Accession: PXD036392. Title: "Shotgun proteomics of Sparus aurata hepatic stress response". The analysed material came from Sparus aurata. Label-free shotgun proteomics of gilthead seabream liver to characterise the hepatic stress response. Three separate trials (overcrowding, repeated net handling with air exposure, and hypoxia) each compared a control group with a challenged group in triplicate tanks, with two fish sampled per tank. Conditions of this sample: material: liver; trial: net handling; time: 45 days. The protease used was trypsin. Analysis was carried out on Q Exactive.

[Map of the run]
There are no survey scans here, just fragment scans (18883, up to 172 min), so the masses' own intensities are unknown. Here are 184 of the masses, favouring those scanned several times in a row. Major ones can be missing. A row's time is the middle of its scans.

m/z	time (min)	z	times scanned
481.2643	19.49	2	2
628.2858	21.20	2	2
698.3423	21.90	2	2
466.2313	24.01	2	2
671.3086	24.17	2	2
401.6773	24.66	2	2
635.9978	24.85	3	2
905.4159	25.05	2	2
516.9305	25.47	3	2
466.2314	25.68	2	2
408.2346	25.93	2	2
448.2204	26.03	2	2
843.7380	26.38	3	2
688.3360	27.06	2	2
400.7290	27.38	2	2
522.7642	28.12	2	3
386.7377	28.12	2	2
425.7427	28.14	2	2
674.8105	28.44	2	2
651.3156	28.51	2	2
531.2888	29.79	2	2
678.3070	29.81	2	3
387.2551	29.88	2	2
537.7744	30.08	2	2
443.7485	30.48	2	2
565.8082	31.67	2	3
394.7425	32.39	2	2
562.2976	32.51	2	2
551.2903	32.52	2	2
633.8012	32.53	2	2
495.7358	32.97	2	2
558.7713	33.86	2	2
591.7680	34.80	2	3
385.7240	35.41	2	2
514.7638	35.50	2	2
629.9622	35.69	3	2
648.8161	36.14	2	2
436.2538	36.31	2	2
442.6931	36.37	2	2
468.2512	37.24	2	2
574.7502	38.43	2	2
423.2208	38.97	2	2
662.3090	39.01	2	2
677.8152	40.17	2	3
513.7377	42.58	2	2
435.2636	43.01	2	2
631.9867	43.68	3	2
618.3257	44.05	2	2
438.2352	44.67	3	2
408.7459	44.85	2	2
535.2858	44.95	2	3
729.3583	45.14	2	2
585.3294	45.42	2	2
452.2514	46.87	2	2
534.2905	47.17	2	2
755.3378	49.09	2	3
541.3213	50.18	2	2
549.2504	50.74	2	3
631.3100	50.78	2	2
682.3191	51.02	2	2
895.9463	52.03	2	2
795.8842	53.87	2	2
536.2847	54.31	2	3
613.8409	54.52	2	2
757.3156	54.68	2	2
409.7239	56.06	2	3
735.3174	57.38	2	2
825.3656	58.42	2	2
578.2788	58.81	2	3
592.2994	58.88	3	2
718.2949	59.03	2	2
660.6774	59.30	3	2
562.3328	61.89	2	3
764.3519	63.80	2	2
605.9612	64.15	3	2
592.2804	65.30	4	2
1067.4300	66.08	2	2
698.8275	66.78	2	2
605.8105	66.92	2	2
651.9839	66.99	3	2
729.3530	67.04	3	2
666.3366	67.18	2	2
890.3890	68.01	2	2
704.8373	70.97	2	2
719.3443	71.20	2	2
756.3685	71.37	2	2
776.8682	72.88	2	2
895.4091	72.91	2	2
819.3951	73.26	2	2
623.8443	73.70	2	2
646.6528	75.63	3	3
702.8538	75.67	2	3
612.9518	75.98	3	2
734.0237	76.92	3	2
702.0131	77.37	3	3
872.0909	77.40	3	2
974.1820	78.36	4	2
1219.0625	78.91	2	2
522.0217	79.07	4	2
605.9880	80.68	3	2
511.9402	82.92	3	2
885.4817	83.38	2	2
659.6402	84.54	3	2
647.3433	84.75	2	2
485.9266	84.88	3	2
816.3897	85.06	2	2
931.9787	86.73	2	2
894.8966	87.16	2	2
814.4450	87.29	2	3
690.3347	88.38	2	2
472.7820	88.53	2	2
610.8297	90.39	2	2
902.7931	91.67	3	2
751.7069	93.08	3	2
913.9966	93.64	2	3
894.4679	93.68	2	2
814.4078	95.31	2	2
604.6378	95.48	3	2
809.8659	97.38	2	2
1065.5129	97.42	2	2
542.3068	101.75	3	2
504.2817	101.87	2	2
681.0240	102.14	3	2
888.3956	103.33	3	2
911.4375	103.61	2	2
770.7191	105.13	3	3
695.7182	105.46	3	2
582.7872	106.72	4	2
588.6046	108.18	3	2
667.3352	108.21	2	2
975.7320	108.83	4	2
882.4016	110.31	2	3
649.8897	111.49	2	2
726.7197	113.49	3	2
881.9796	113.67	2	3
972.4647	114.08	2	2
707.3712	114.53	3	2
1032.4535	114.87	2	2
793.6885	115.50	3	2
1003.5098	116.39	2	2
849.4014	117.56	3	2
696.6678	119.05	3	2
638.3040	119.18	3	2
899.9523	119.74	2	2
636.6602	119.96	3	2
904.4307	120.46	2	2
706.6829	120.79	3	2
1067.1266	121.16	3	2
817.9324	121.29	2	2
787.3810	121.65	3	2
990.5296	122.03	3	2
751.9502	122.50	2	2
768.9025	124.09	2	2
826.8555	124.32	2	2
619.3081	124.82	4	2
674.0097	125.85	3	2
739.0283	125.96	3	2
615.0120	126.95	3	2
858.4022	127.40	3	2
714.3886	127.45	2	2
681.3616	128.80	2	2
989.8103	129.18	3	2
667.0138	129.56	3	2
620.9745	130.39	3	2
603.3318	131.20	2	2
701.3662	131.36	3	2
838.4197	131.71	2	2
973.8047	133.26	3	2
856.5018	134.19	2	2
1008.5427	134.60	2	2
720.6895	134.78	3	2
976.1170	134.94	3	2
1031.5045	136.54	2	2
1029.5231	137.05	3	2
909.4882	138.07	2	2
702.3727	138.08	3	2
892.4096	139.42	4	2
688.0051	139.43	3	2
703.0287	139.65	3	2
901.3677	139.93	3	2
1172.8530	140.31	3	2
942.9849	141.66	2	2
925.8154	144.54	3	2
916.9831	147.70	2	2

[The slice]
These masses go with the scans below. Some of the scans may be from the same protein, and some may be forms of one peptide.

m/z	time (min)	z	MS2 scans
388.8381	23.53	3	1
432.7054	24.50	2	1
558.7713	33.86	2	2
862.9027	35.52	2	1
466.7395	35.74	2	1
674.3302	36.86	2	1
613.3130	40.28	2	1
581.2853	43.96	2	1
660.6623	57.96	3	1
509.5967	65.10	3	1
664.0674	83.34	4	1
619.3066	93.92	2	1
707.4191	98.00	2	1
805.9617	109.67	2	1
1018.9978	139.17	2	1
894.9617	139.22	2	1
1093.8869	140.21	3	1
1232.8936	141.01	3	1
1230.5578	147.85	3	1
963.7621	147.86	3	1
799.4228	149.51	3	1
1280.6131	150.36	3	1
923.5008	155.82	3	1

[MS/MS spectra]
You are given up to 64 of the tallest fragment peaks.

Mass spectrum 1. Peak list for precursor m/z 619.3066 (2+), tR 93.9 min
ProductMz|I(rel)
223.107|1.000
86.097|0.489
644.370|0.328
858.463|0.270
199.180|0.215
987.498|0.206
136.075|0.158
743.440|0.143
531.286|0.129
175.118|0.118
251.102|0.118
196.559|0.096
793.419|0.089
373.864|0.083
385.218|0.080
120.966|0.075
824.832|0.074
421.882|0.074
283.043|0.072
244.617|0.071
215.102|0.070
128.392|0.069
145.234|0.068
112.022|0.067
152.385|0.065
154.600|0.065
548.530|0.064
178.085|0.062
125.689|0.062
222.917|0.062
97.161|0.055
Annotated peaks: 175.118: y1 +R, 531.286: y4 +ENI, 644.370: y5 +L, 743.440: y6 +V, 858.463: y7 +D, 987.498: y8 +E, 251.102: b2 +SY, 385.218: y3-NH3, 223.107: a2, 215.102: internal DV, 86.097: Imm-L/I, 136.075: Imm-Y
Candidate: SYEDVLENIR
Estimated probability: 0.99
From: Sulfurtransferase (TST, A0A671WJ80)

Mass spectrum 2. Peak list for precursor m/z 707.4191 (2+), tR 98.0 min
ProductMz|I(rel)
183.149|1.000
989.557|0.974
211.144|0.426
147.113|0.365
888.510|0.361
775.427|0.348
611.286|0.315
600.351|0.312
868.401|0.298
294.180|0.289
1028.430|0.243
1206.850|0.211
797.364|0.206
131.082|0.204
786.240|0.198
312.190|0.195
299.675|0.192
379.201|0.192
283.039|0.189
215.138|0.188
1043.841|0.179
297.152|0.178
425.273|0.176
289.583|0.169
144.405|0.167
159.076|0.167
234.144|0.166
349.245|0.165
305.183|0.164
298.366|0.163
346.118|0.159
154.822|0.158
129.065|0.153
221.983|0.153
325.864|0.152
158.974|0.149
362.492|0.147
Annotated peaks: 147.113: y1 +K, 234.144: y2 +S, 305.183: y3 +A, 775.427: y8, 888.510: y9 +L, 989.557: y10 +T, 600.351: y12²⁺ +PI, 215.138: b2 +LT, 312.190: b3 +P, 425.273: b4 +I, 294.180: b3-H2O
Candidate: LTPITLNAITAASK
Estimated probability: 0.99
From: Electron transfer flavoprotein subunit alpha, mitochondrial (ETFA, A0A671XRW6)
Another precursor seems to contribute: SAINC(cam)AWTMMTK/2 at m/z 707.32, with 159.076: b2, 379.201: y3, 611.286: y5, 797.364: y6, 868.401: y7, 1028.430: y8

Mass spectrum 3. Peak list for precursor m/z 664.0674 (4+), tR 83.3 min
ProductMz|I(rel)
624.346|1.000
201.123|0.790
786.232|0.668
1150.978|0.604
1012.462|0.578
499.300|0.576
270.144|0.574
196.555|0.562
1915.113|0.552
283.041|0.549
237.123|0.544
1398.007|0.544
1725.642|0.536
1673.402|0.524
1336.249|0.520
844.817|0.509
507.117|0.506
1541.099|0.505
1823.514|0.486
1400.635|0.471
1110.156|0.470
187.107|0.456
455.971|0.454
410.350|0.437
Annotated peaks: 624.346: y6, 1012.462: y9 +PC(cam)M, 1400.635: y13, 201.123: b2 +SL, 270.144: b3-H2O
Candidate: SLSVGSVWVNSHSVSDPC(cam)MPVSGHK
Estimated probability: 0.60
Other contenders: none of these 0.40
From: Aldehyde dehydrogenase 16 family, member A1 (aldh16a1, A0A671X9Q7), if the peptide is right

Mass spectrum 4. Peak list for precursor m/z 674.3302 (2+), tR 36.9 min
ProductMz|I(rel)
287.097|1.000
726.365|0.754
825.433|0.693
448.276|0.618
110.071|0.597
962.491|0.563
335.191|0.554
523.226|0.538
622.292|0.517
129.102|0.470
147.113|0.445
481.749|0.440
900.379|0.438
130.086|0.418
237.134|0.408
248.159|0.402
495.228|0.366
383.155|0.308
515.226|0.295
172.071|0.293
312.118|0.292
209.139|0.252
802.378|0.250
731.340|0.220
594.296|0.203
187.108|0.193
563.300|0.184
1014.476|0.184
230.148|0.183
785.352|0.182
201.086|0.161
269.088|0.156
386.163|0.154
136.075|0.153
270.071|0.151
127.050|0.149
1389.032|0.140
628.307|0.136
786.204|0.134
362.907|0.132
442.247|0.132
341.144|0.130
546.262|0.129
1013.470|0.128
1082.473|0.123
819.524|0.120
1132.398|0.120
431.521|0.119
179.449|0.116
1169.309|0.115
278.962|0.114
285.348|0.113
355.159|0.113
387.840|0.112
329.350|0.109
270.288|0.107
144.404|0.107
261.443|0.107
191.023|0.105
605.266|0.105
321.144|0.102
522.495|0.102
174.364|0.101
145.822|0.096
Annotated peaks: 147.113: y1 +K, 248.159: y2 +T, 335.191: y3 +S, 448.276: y4 +I, 563.300: y5 +D, 726.365: y6 +Y, 825.433: y7 +V, 962.491: y8 +H, 481.749: y8²⁺, 172.071: b2 +GN, 287.097: b3 +D, 386.163: b4 +V, 523.226: b5 +H, 622.292: b6 +V, 785.352: b7 +Y, 900.379: b8 +D, 1013.470: b9 +I, 129.102: y1-H2O, 130.086: y1-NH3, 230.148: y2-H2O, 269.088: b3-H2O, 270.071: b3-NH3, 605.266: b6-NH3, 495.228: a5, 594.296: a6, 209.139: internal VH-CO, 237.134: internal VH, 515.226: internal HVYD, 110.071: Imm-H, 136.075: Imm-Y
Candidate: GNDVHVYDISTK
Estimated probability: 0.99
From: Hemopexin (hpxb, A0A671UBA2)

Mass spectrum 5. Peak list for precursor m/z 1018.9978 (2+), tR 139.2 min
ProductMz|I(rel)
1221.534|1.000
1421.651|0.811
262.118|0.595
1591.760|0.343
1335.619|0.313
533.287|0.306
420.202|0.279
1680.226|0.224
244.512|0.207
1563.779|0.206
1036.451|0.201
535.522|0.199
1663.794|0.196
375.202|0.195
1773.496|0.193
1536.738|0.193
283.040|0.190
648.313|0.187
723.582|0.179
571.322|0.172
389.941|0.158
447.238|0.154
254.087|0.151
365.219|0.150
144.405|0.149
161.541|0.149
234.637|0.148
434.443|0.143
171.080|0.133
Annotated peaks: 420.202: y3 +MNR, 533.287: y4 +I, 648.313: y5 +D, 1036.451: y8 +C(cam)EV, 1221.534: y10 +GQ, 1421.651: y12 +SI, 1591.760: y14 +GL, 262.118: b2 +FN, 375.202: b3 +L
Candidate: FNLAGLSIGQC(cam)EVDIMNR
Estimated probability: 0.99
From: PurE domain-containing protein (PAICS, A0A671TYT7)

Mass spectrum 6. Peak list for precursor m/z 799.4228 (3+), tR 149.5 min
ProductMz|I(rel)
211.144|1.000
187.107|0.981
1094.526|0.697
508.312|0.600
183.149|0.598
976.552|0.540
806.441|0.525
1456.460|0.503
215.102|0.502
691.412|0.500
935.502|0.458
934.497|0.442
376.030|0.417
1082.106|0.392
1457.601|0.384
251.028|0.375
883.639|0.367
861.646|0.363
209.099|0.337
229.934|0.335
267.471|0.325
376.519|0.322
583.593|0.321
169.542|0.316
Annotated peaks: 691.412: y6, 806.441: y7 +D, 934.497: y9 +GA, 1094.526: y10 +C(cam), 215.102: b2 +DV, 187.107: a2, 508.312: internal PLPIS, 935.502: y9 M+1
Candidate: DVPLPISPIDAALC(cam)GADGINLFK
Estimated probability: 0.60
Other contenders: none of these 0.40
From: Hemopexin (hpxb, A0A671UBA2), if the peptide is right

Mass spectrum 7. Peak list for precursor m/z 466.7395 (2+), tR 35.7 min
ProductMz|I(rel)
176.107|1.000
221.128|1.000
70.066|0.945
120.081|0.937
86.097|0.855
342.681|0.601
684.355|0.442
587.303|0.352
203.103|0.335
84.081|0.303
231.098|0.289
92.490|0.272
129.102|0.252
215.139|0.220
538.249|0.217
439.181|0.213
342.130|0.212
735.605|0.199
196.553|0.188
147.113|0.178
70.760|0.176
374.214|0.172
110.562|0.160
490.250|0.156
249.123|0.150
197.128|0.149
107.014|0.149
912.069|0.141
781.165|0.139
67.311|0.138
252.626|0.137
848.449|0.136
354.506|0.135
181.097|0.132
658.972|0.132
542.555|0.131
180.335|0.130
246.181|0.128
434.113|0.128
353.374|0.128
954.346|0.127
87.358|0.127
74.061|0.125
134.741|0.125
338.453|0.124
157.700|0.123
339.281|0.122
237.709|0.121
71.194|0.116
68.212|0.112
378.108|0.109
Annotated peaks: 147.113: y1 +K, 246.181: y2 +V, 490.250: y4 +DE, 587.303: y5 +P, 684.355: y6 +P, 342.681: y6²⁺, 249.123: b2 +FT, 129.102: y1-H2O, 221.128: a2, 342.130: internal PDE, 439.181: internal PPDE, 538.249: internal PPDEV, 70.066: Imm-P, 74.061: Imm-T, 84.081: Imm-K-NH3, 120.081: Imm-F
Candidate: FTPPDEVK
Estimated probability: 0.99
From: Zgc:162396 (zgc:162396, A0A671VYS5)

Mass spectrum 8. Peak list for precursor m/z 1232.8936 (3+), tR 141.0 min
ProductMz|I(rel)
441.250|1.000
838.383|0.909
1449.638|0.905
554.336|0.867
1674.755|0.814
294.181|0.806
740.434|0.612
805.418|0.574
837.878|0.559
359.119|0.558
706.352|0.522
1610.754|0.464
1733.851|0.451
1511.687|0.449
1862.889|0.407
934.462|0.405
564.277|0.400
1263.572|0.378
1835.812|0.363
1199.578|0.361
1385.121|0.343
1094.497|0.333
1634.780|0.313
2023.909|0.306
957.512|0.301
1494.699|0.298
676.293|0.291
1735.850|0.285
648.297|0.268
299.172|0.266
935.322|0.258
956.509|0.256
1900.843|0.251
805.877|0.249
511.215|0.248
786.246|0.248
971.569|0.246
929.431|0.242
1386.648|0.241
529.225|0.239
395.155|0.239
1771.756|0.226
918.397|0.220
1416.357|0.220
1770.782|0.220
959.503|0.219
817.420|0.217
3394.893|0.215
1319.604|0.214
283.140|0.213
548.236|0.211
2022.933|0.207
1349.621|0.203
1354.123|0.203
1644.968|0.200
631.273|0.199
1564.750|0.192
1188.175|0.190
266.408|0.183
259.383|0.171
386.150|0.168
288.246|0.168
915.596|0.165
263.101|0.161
Annotated peaks: 294.181: y2 +FK, 441.250: y3 +F, 554.336: y4 +L, 740.434: y6 +SV, 956.509: y8 +TD, 1263.572: y10 +C(cam)M(ox), 1449.638: y12 +GE, 1674.755: y14 +PQ, 837.878: y14²⁺, 299.172: b3 +GIQ, 529.225: b5 +DD, 676.293: b6 +F, 929.431: b9 +PGV, 1634.780: b16, 1733.851: b17 +V, 1862.889: b18 +E, 2022.933: b19 +C(cam), 1199.578: y10-CH4SO, 1610.754: y14-CH4SO, 805.877: y14-CH4SO²⁺, 1770.782: y15-CH4SO, 511.215: b5-H2O, 648.297: a6, 263.101: internal DF, 283.140: internal PQG, 359.119: internal QDD, 386.150: internal C(cam)PQ, 564.277: internal PTHLD, 838.383: y14²⁺ M+1, 957.512: y8 M+1
Candidate: GIQDDFPGVPTHLDAAVEC(cam)PQGEC(cam)M(ox)TDSVLFFK
Estimated probability: 0.90
From: Hemopexin (hpxb, A0A671UBA2)

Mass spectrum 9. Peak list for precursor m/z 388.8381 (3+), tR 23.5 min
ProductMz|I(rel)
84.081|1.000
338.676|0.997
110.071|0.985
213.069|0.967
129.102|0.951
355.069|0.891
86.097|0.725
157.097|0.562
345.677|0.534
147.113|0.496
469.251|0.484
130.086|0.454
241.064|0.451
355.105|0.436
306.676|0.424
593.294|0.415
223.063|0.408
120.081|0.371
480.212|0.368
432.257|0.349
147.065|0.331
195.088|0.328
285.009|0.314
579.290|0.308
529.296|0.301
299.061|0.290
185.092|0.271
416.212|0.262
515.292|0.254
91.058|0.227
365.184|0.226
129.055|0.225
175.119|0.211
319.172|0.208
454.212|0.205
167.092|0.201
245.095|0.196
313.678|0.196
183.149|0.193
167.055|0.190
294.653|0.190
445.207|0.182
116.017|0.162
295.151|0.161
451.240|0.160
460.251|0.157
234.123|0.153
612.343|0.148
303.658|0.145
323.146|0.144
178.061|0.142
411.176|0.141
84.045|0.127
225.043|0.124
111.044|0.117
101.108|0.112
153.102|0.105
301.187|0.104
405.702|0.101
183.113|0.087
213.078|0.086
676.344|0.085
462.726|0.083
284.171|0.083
Annotated peaks: nothing assigned
Candidate: unassigned

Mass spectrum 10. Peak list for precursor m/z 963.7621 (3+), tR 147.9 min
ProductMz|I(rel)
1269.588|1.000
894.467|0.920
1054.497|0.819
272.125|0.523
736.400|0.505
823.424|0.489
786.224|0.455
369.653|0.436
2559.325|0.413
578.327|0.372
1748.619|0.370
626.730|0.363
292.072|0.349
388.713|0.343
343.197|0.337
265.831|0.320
Annotated peaks: 578.327: y5, 736.400: y7 +SA, 823.424: y8 +S, 894.467: y9 +A, 1054.497: y10 +C(cam), 1269.588: y12 +SQ, 272.125: b3 +GVD
Candidate: GVDVC(cam)STVC(cam)AVEDDISQC(cam)ASSALNGFK
Estimated probability: 0.90
From: Aldehyde dehydrogenase 16 family, member A1 (aldh16a1, A0A671X9Q7)

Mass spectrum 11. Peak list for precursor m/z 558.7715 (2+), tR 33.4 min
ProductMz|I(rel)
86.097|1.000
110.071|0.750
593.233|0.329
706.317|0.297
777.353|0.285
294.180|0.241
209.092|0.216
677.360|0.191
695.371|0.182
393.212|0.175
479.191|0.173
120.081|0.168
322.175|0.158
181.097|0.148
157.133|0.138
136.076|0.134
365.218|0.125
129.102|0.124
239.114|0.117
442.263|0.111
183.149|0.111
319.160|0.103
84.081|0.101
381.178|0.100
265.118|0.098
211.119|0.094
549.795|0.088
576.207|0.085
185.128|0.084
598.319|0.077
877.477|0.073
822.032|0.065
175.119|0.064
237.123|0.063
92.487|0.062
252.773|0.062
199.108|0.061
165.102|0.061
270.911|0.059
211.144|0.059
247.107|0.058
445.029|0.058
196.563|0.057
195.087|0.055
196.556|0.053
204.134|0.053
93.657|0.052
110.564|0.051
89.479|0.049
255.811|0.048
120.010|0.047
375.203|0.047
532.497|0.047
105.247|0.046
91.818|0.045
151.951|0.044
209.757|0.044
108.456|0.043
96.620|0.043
Annotated peaks: 204.134: y2 +GK, 319.160: y3 +D, 479.191: y4 +C(cam), 593.233: y5 +N, 706.317: y6 +I, 777.353: y7 +A, 129.102: y1-H2O, 576.207: y5-NH3, 209.092: b2-H2O, 322.175: b3-H2O, 393.212: b4-H2O, 199.108: a2, 84.081: Imm-K-NH3, 86.097: Imm-L/I
Candidate: EPIAINC(cam)DGK
Estimated probability: 0.99
From: Cytoplasmic aconitate hydratase (ACO1, A0A671UBD4)

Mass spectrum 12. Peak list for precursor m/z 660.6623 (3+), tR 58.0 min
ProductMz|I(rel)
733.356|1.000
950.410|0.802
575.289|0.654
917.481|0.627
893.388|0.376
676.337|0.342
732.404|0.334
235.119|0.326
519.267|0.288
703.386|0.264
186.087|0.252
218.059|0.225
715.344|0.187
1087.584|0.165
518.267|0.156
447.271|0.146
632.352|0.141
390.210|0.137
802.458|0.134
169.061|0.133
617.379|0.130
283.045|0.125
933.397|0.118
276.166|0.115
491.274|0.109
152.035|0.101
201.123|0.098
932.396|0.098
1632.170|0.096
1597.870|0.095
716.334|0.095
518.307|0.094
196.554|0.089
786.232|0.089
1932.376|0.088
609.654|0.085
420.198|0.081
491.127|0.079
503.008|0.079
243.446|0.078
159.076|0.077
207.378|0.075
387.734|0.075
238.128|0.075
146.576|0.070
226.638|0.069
Annotated peaks: 276.166: y2 +TR, 390.210: y3 +N, 518.267: y4 +Q, 575.289: y5 +G, 676.337: y6 +T, 733.356: y7 +G, 893.388: y8 +C(cam), 950.410: y9 +G, 186.087: b2 +GQ, 420.198: b4 +PH, 519.267: b5 +V, 632.352: b6 +L, 703.386: b7 +A, 802.458: b8 +V, 917.481: b9 +D, 1087.584: b11 +LG, 715.344: y7-H2O, 716.334: y7-NH3, 932.396: y9-H2O, 169.061: b2-NH3, 491.274: a5, 159.076: internal GT, 218.059: internal GC(cam), 235.119: internal PH, 447.271: internal PHVL, 518.307: internal PHVLA, 617.379: internal PHVLAV
Candidate: GQPHVLAVDLGC(cam)GTGQNTR
Estimated probability: 0.99
From: Zgc:162396 (zgc:162396, A0A671VYS5)

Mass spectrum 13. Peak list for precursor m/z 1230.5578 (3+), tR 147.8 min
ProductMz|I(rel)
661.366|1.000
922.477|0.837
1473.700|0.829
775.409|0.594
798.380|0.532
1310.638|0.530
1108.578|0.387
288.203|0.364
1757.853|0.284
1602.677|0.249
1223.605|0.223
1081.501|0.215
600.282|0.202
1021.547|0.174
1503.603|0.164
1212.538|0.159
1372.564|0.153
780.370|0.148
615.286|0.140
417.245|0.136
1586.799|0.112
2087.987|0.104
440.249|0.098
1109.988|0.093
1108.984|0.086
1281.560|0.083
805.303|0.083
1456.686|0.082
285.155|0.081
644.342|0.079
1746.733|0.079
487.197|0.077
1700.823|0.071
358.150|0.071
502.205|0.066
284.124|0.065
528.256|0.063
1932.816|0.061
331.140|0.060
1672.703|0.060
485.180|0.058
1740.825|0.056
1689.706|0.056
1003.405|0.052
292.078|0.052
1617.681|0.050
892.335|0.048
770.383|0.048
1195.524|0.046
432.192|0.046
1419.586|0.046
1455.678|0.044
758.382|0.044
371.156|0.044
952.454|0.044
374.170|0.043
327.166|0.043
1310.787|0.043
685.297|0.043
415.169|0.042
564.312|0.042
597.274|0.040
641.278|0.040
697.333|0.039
Annotated peaks: 288.203: y2 +LR, 417.245: y3 +E, 564.312: y4 +F, 661.366: y5 +P, 775.409: y6 +N, 922.477: y7 +F, 1021.547: y8 +V, 1108.578: y9 +S, 1223.605: y10 +D, 1310.638: y11 +S, 1473.700: y12 +Y, 1700.823: y14 +NI, 1757.853: y15 +G, 2087.987: y18 +SGW, 440.249: b4, 600.282: b5 +C(cam), 697.333: b6 +P, 798.380: b7 +T, 952.454: b9 +PG, 1081.501: b10 +E, 1212.538: b11 +M, 1372.564: b12 +C(cam), 1503.603: b13 +M, 1602.677: b14 +V, 1689.706: b15 +S, 1746.733: b16 +G, 1932.816: b17 +W, 644.342: y5-NH3, 758.382: y6-NH3, 1455.678: y12-H2O, 1456.686: y12-NH3, 1740.825: y15-NH3, 780.370: b7-H2O, 770.383: a7, 284.124: internal PGE, 285.155: internal GNI, 292.078: internal MC(cam), 327.166: internal PTQ, 331.140: internal SGW, 358.150: internal WGN, 374.170: internal PFE, 415.169: internal GWGN, 487.197: internal PTQC(cam), 685.297: internal PTQC(cam)PT
Candidate: LPTQC(cam)PTPGEMC(cam)MVSGWGNIYSDSVFNPFELR
Estimated probability: 0.98
From: trypsin (LOC115566650, A0A671WIX1)

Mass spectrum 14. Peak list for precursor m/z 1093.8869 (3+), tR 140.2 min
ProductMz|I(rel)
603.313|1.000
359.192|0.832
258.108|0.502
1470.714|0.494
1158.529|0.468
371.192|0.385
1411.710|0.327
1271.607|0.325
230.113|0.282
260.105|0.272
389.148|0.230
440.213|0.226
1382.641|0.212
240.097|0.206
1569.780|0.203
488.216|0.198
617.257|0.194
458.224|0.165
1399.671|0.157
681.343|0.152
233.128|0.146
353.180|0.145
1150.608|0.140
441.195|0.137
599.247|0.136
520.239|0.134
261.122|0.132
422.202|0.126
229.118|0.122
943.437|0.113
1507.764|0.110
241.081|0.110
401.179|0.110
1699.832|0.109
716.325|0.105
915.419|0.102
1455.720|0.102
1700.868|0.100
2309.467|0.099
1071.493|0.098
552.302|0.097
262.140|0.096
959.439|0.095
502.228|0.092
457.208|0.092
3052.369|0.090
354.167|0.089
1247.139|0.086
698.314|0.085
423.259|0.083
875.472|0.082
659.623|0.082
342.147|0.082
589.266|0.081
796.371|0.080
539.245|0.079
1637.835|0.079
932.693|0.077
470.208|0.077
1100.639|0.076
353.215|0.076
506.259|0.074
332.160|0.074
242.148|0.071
Annotated peaks: 262.140: y2 +DK, 359.192: y3 +P, 506.259: y4 +F, 603.313: y5 +P, 1150.608: y10, 1507.764: y13 +LED, 1411.710: y26²⁺, 258.108: b2 +QE, 371.192: b3 +L, 458.224: b4 +S, 240.097: b2-H2O, 241.081: b2-NH3, 353.180: b3-H2O, 354.167: b3-NH3, 440.213: b4-H2O, 441.195: b4-NH3, 959.439: b9-H2O, 230.113: a2, 233.128: internal PY-CO, 242.148: internal VAA, 261.122: internal PY, 332.160: internal PYA, 401.179: internal ASQN, 457.208: internal PFPD, 520.239: internal PYAST
Candidate: QELSPYASTPVAASQNKLEDLYSAIPFPDK
Estimated probability: 0.90
From: Zgc:162396 (zgc:162396, A0A671VYS5)
Another precursor seems to contribute: EVMQEVAQLSQFDEELYK/2 at m/z 1093.52, with 229.118: b2, 423.259: y3, 488.216: b4, 552.302: y4, 617.257: b5, 681.343: y5, 716.325: b6, 796.371: y6, 915.419: b8, 943.437: y7, 1071.493: y8, 1158.529: y9, 1271.607: y10, 1399.671: y11, 1470.714: y12, 1569.780: y13

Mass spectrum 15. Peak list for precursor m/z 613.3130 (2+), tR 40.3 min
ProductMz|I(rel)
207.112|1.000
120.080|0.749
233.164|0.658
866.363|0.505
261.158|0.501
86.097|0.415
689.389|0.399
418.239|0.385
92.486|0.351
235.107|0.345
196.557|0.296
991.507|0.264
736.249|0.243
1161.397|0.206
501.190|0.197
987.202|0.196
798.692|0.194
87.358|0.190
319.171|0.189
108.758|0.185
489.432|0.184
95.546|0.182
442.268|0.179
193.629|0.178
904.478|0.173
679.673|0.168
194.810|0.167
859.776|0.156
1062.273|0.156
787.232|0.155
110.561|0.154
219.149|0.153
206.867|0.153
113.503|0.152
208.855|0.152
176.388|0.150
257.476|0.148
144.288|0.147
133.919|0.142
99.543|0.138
Annotated peaks: 319.171: y3 +GSR, 418.239: y4 +V, 689.389: y7 +SAI, 904.478: y9 +SQ, 991.507: y10 +S, 235.107: b2 +SF, 207.112: a2, 86.097: Imm-L/I, 120.080: Imm-F
Candidate: SFSSQSAIVGSR
Estimated probability: 0.90
From: Keratin 5 (LOC115584555, A0A671UA90) (or a close relative)

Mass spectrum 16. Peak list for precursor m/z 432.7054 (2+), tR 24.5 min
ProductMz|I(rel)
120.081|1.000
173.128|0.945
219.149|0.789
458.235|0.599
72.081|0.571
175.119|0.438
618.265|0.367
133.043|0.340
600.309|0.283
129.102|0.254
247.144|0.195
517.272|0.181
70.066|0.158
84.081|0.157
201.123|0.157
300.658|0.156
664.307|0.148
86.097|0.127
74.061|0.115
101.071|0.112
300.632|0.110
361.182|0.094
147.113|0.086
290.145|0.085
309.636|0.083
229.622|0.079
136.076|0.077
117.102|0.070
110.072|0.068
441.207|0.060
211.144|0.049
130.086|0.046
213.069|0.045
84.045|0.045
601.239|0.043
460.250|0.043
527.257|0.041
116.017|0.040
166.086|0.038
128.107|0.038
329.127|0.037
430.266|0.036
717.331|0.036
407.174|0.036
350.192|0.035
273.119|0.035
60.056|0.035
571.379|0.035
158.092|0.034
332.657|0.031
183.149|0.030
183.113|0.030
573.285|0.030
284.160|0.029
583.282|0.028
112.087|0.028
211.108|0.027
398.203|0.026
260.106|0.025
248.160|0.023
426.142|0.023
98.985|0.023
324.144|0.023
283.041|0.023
Annotated peaks: 175.119: y1 +R, 290.145: y2 +D, 361.182: y3 +A, 458.235: y4 +P, 229.622: y4²⁺, 618.265: y5 +C(cam), 309.636: y5²⁺, 717.331: y6 +V, 247.144: b2 +FV, 407.174: b3 +C(cam), 158.092: y1-NH3, 273.119: y2-NH3, 441.207: y4-NH3, 601.239: y5-NH3, 300.632: y5-H2O²⁺, 219.149: a2, 260.106: internal VC(cam), 329.127: internal C(cam)PA, 70.066: Imm-P, 72.081: Imm-V, 112.087: Imm-R-NH3, 120.081: Imm-F, 133.043: Imm-C(cam)
Candidate: FVC(cam)PADR
Estimated probability: 0.99
From: Aldehyde dehydrogenase 16 family, member A1 (aldh16a1, A0A671X9Q7)

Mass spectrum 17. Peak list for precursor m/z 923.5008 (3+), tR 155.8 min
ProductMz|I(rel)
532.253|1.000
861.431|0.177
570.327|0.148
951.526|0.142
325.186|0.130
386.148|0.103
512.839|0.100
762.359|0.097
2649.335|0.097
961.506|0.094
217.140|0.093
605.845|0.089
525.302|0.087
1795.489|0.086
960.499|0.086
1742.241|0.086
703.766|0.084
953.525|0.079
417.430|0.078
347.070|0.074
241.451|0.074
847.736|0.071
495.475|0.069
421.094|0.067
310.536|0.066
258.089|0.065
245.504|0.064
Annotated peaks: 532.253: y4, 762.359: y6 +MV, 861.431: y7 +V, 960.499: y8 +V, 325.186: b3 +NPL, 525.302: b5 +LS, 951.526: b9-H2O, 258.089: internal PC(cam), 386.148: internal PC(cam)Q, 961.506: y8 M+1
Candidate: NPLLSMVTLLGAAIATGNAVVMVPC(cam)QK
Estimated probability: 0.60
Other contenders: none of these 0.40
From: Aldehyde dehydrogenase 16 family, member A1 (aldh16a1, A0A671X9Q7), if the peptide is right

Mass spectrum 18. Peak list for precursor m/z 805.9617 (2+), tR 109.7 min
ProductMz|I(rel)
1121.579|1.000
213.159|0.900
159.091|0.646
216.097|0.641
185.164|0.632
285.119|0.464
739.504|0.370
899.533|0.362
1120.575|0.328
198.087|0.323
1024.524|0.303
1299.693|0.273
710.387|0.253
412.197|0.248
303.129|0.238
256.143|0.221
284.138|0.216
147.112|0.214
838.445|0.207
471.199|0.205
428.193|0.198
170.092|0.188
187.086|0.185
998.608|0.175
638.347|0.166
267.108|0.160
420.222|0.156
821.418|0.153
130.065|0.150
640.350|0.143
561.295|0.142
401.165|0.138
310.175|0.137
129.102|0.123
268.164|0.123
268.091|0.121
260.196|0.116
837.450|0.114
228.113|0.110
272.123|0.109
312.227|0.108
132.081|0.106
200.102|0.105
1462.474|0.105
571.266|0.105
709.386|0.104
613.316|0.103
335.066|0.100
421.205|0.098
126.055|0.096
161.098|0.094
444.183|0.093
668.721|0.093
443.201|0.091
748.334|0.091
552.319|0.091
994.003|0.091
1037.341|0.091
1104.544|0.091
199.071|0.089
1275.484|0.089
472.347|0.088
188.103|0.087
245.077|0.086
Annotated peaks: 147.112: y1 +K, 260.196: y2 +I, 472.347: y4 +IV, 739.504: y7 +PAV, 899.533: y8 +C(cam), 998.608: y9 +V, 1299.693: y12 +GDE, 213.159: b2 +VL, 312.227: b3 +V, 613.316: b6 +GDE, 129.102: y1-H2O, 185.164: a2, 268.164: internal PAV, 272.123: internal VGD, 401.165: internal VGDE, 428.193: internal VC(cam)PA
Candidate: VLVGDEVC(cam)PAVIVIK
Estimated probability: 0.99
From: allantoinase (zgc:103559, A0A671VRV0)
Another precursor seems to contribute: QSSWPWQASLQYK/2 at m/z 804.89, with 216.097: b2, 303.129: b3, 310.175: y2, 638.347: y5, 709.386: y6, 1120.575: y9

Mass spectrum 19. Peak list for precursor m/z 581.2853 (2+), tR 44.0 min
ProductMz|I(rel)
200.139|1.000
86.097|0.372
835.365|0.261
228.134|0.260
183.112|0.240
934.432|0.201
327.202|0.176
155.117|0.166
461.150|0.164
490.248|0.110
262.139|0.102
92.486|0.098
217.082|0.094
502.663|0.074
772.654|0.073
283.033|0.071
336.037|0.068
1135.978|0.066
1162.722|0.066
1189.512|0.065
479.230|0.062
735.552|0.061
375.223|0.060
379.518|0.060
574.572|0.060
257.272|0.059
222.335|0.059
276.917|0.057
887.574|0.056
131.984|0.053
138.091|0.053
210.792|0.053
Annotated peaks: 262.139: y2 +DK, 375.223: y3 +I, 490.248: y4 +D, 835.365: y7 +SEE, 934.432: y8 +V, 228.134: b2 +NL, 327.202: b3 +V, 200.139: a2, 217.082: internal SE, 461.150: internal SEED, 86.097: Imm-L/I
Candidate: NLVSEEDIDK
Estimated probability: 0.99
From: Phytanoyl-CoA dioxygenase, peroxisomal (PHYH, A0A671XLR8)

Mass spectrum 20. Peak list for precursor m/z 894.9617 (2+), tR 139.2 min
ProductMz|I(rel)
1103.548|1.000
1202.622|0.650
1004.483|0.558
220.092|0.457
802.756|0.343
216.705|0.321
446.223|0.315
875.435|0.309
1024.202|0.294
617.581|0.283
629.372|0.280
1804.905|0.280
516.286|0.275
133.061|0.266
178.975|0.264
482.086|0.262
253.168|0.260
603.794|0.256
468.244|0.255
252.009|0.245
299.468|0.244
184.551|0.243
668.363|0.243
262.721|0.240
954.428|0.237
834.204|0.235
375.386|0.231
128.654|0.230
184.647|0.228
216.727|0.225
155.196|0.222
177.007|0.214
Annotated peaks: 516.286: y4, 629.372: y5 +L, 875.435: y7 +MD, 1004.483: y8 +E, 1103.548: y9 +V, 1202.622: y10 +V, 668.363: b7-H2O
Candidate: TSDGLLVVEMDLNLNR
Estimated probability: 0.90
From: Beta-ureidopropionase (UPB1, A0A671XIF1)

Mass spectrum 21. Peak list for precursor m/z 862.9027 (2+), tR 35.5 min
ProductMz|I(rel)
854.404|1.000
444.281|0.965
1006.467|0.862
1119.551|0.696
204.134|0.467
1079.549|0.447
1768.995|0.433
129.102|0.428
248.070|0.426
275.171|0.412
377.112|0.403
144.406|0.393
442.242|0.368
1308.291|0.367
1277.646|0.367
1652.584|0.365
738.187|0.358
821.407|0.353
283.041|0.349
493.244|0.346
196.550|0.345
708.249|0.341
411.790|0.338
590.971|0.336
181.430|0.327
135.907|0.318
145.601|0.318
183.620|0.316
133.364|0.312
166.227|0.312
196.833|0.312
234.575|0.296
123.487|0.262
Annotated peaks: 204.134: y2 +GK, 275.171: y3 +A, 1006.467: y10, 248.070: b2 +C(cam)S, 377.112: b3 +E, 129.102: y1-H2O
Candidate: C(cam)SETKLDAITTDDAGK
Estimated probability: 0.90
From: Hemopexin (hpxb, A0A671UBA2)

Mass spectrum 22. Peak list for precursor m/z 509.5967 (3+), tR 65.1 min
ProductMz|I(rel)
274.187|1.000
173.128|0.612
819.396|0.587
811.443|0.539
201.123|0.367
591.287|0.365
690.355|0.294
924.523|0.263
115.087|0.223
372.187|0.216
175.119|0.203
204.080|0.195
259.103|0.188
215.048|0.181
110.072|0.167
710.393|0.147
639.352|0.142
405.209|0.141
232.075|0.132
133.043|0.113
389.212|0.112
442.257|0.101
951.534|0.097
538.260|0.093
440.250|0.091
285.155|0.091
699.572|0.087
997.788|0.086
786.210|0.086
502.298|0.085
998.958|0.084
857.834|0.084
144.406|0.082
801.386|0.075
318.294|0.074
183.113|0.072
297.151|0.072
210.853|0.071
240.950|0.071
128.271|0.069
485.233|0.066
Annotated peaks: 175.119: y1 +R, 274.187: y2 +V, 389.212: y3 +D, 502.298: y4 +L, 639.352: y5 +H, 710.393: y6 +A, 811.443: y7 +T, 924.523: y8 +I, 232.075: b2 +AC(cam), 372.187: y3-NH3, 204.080: a2, 259.103: internal SGN, 285.155: internal GNL, 110.072: Imm-H, 133.043: Imm-C(cam)
Candidate: AC(cam)SGNLITAHLDVR
Estimated probability: 0.99
From: Dehydrogenase/reductase 9 (DHRS9, A0A671UUN0)

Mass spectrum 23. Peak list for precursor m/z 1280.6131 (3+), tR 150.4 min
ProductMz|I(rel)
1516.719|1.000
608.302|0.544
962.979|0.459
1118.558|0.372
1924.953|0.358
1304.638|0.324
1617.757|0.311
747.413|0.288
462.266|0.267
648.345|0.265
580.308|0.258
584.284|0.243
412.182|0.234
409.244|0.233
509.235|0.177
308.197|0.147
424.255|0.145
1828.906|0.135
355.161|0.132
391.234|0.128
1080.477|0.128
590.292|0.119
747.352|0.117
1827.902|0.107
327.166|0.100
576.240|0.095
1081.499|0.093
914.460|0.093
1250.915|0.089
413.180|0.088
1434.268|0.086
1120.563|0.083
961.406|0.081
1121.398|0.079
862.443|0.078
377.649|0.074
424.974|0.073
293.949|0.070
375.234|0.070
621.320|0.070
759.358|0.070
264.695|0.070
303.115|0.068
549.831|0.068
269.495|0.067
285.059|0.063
Annotated peaks: 375.234: y3 +SLR, 462.266: y4 +S, 648.345: y5 +W, 747.413: y6 +V, 862.443: y7 +D, 1118.558: y10 +GAQ, 1304.638: y11 +W, 1516.719: y13 +PD, 1617.757: y14 +T, 1827.902: y16 +PL, 914.460: y16²⁺, 1924.953: y17 +P, 962.979: y17²⁺, 355.161: b4, 412.182: b5 +G, 509.235: b6 +P, 608.302: b7 +V, 590.292: b7-H2O, 1080.477: b12-H2O, 327.166: a4, 580.308: a7, 308.197: internal PPL, 409.244: internal PPLT, 424.255: internal PVIN, 584.284: internal PVINC(cam), 621.320: internal PPLTPD, 1828.906: y16 M+1
Candidate: SN(-nh3)GLGPVMSGNTAYPVINC(cam)PPLTPDWGAQDVWSSLR
Estimated probability: 0.35
Other contenders: none of these 0.65
From: PurE domain-containing protein (PAICS, A0A671TYT7), if the peptide is right

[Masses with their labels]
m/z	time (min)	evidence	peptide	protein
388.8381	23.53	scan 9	not assigned	-
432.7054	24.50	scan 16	FVC(cam)PADR	aldh16a1
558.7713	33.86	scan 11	EPIAINC(cam)DGK	ACO1
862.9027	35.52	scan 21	C(cam)SETKLDAITTDDAGK	hpxb
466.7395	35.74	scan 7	FTPPDEVK	Zgc:162396 (A0A671VYS5)
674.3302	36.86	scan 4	GNDVHVYDISTK	hpxb
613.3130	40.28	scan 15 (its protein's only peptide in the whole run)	SFSSQSAIVGSR	Keratin 5 (A0A671UA90) (or a close relative) (rests on one peptide)
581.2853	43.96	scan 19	NLVSEEDIDK	PHYH
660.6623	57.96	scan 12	GQPHVLAVDLGC(cam)GTGQNTR	Zgc:162396 (A0A671VYS5)
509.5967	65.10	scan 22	AC(cam)SGNLITAHLDVR	DHRS9
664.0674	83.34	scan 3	SLSVGSVWVNSHSVSDPC(cam)MPVSGHK (uncertain)	aldh16a1, if the peptide is right
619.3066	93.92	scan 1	SYEDVLENIR	TST
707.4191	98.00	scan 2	LTPITLNAITAASK	ETFA
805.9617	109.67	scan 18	VLVGDEVC(cam)PAVIVIK	allantoinase (A0A671VRV0)
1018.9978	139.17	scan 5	FNLAGLSIGQC(cam)EVDIMNR	PAICS
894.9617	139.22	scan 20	TSDGLLVVEMDLNLNR	UPB1
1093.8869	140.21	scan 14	QELSPYASTPVAASQNKLEDLYSAIPFPDK	Zgc:162396 (A0A671VYS5)
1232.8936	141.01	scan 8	GIQDDFPGVPTHLDAAVEC(cam)PQGEC(cam)M(ox)TDSVLFFK	hpxb
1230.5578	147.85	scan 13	LPTQC(cam)PTPGEMC(cam)MVSGWGNIYSDSVFNPFELR	trypsin (A0A671WIX1)
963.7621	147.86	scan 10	GVDVC(cam)STVC(cam)AVEDDISQC(cam)ASSALNGFK	aldh16a1
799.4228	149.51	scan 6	DVPLPISPIDAALC(cam)GADGINLFK (uncertain)	hpxb, if the peptide is right
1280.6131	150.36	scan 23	SN(-nh3)GLGPVMSGNTAYPVINC(cam)PPLTPDWGAQDVWSSLR (only a guess)	PAICS, if the peptide is right
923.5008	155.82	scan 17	NPLLSMVTLLGAAIATGNAVVMVPC(cam)QK (uncertain)	aldh16a1, if the peptide is right

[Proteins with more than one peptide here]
- Scans 4, 8 and 21: 3 peptides of Hemopexin (hpxb, A0A671UBA2). These scans cover residues 132-176 and 246-261 of its 435 residues. Scan 6 may belong here too.
- Scans 7, 12 and 14: 3 peptides of Zgc:162396 (zgc:162396, A0A671VYS5). These scans cover residues 20-27, 39-57 and 166-195 of its 272 residues.
- Scans 10 and 16: 2 peptides of Aldehyde dehydrogenase 16 family, member A1 (aldh16a1, A0A671X9Q7). These scans cover residues 48-54 and 64-90 of its 799 residues. Scans 3 and 17 may belong here too.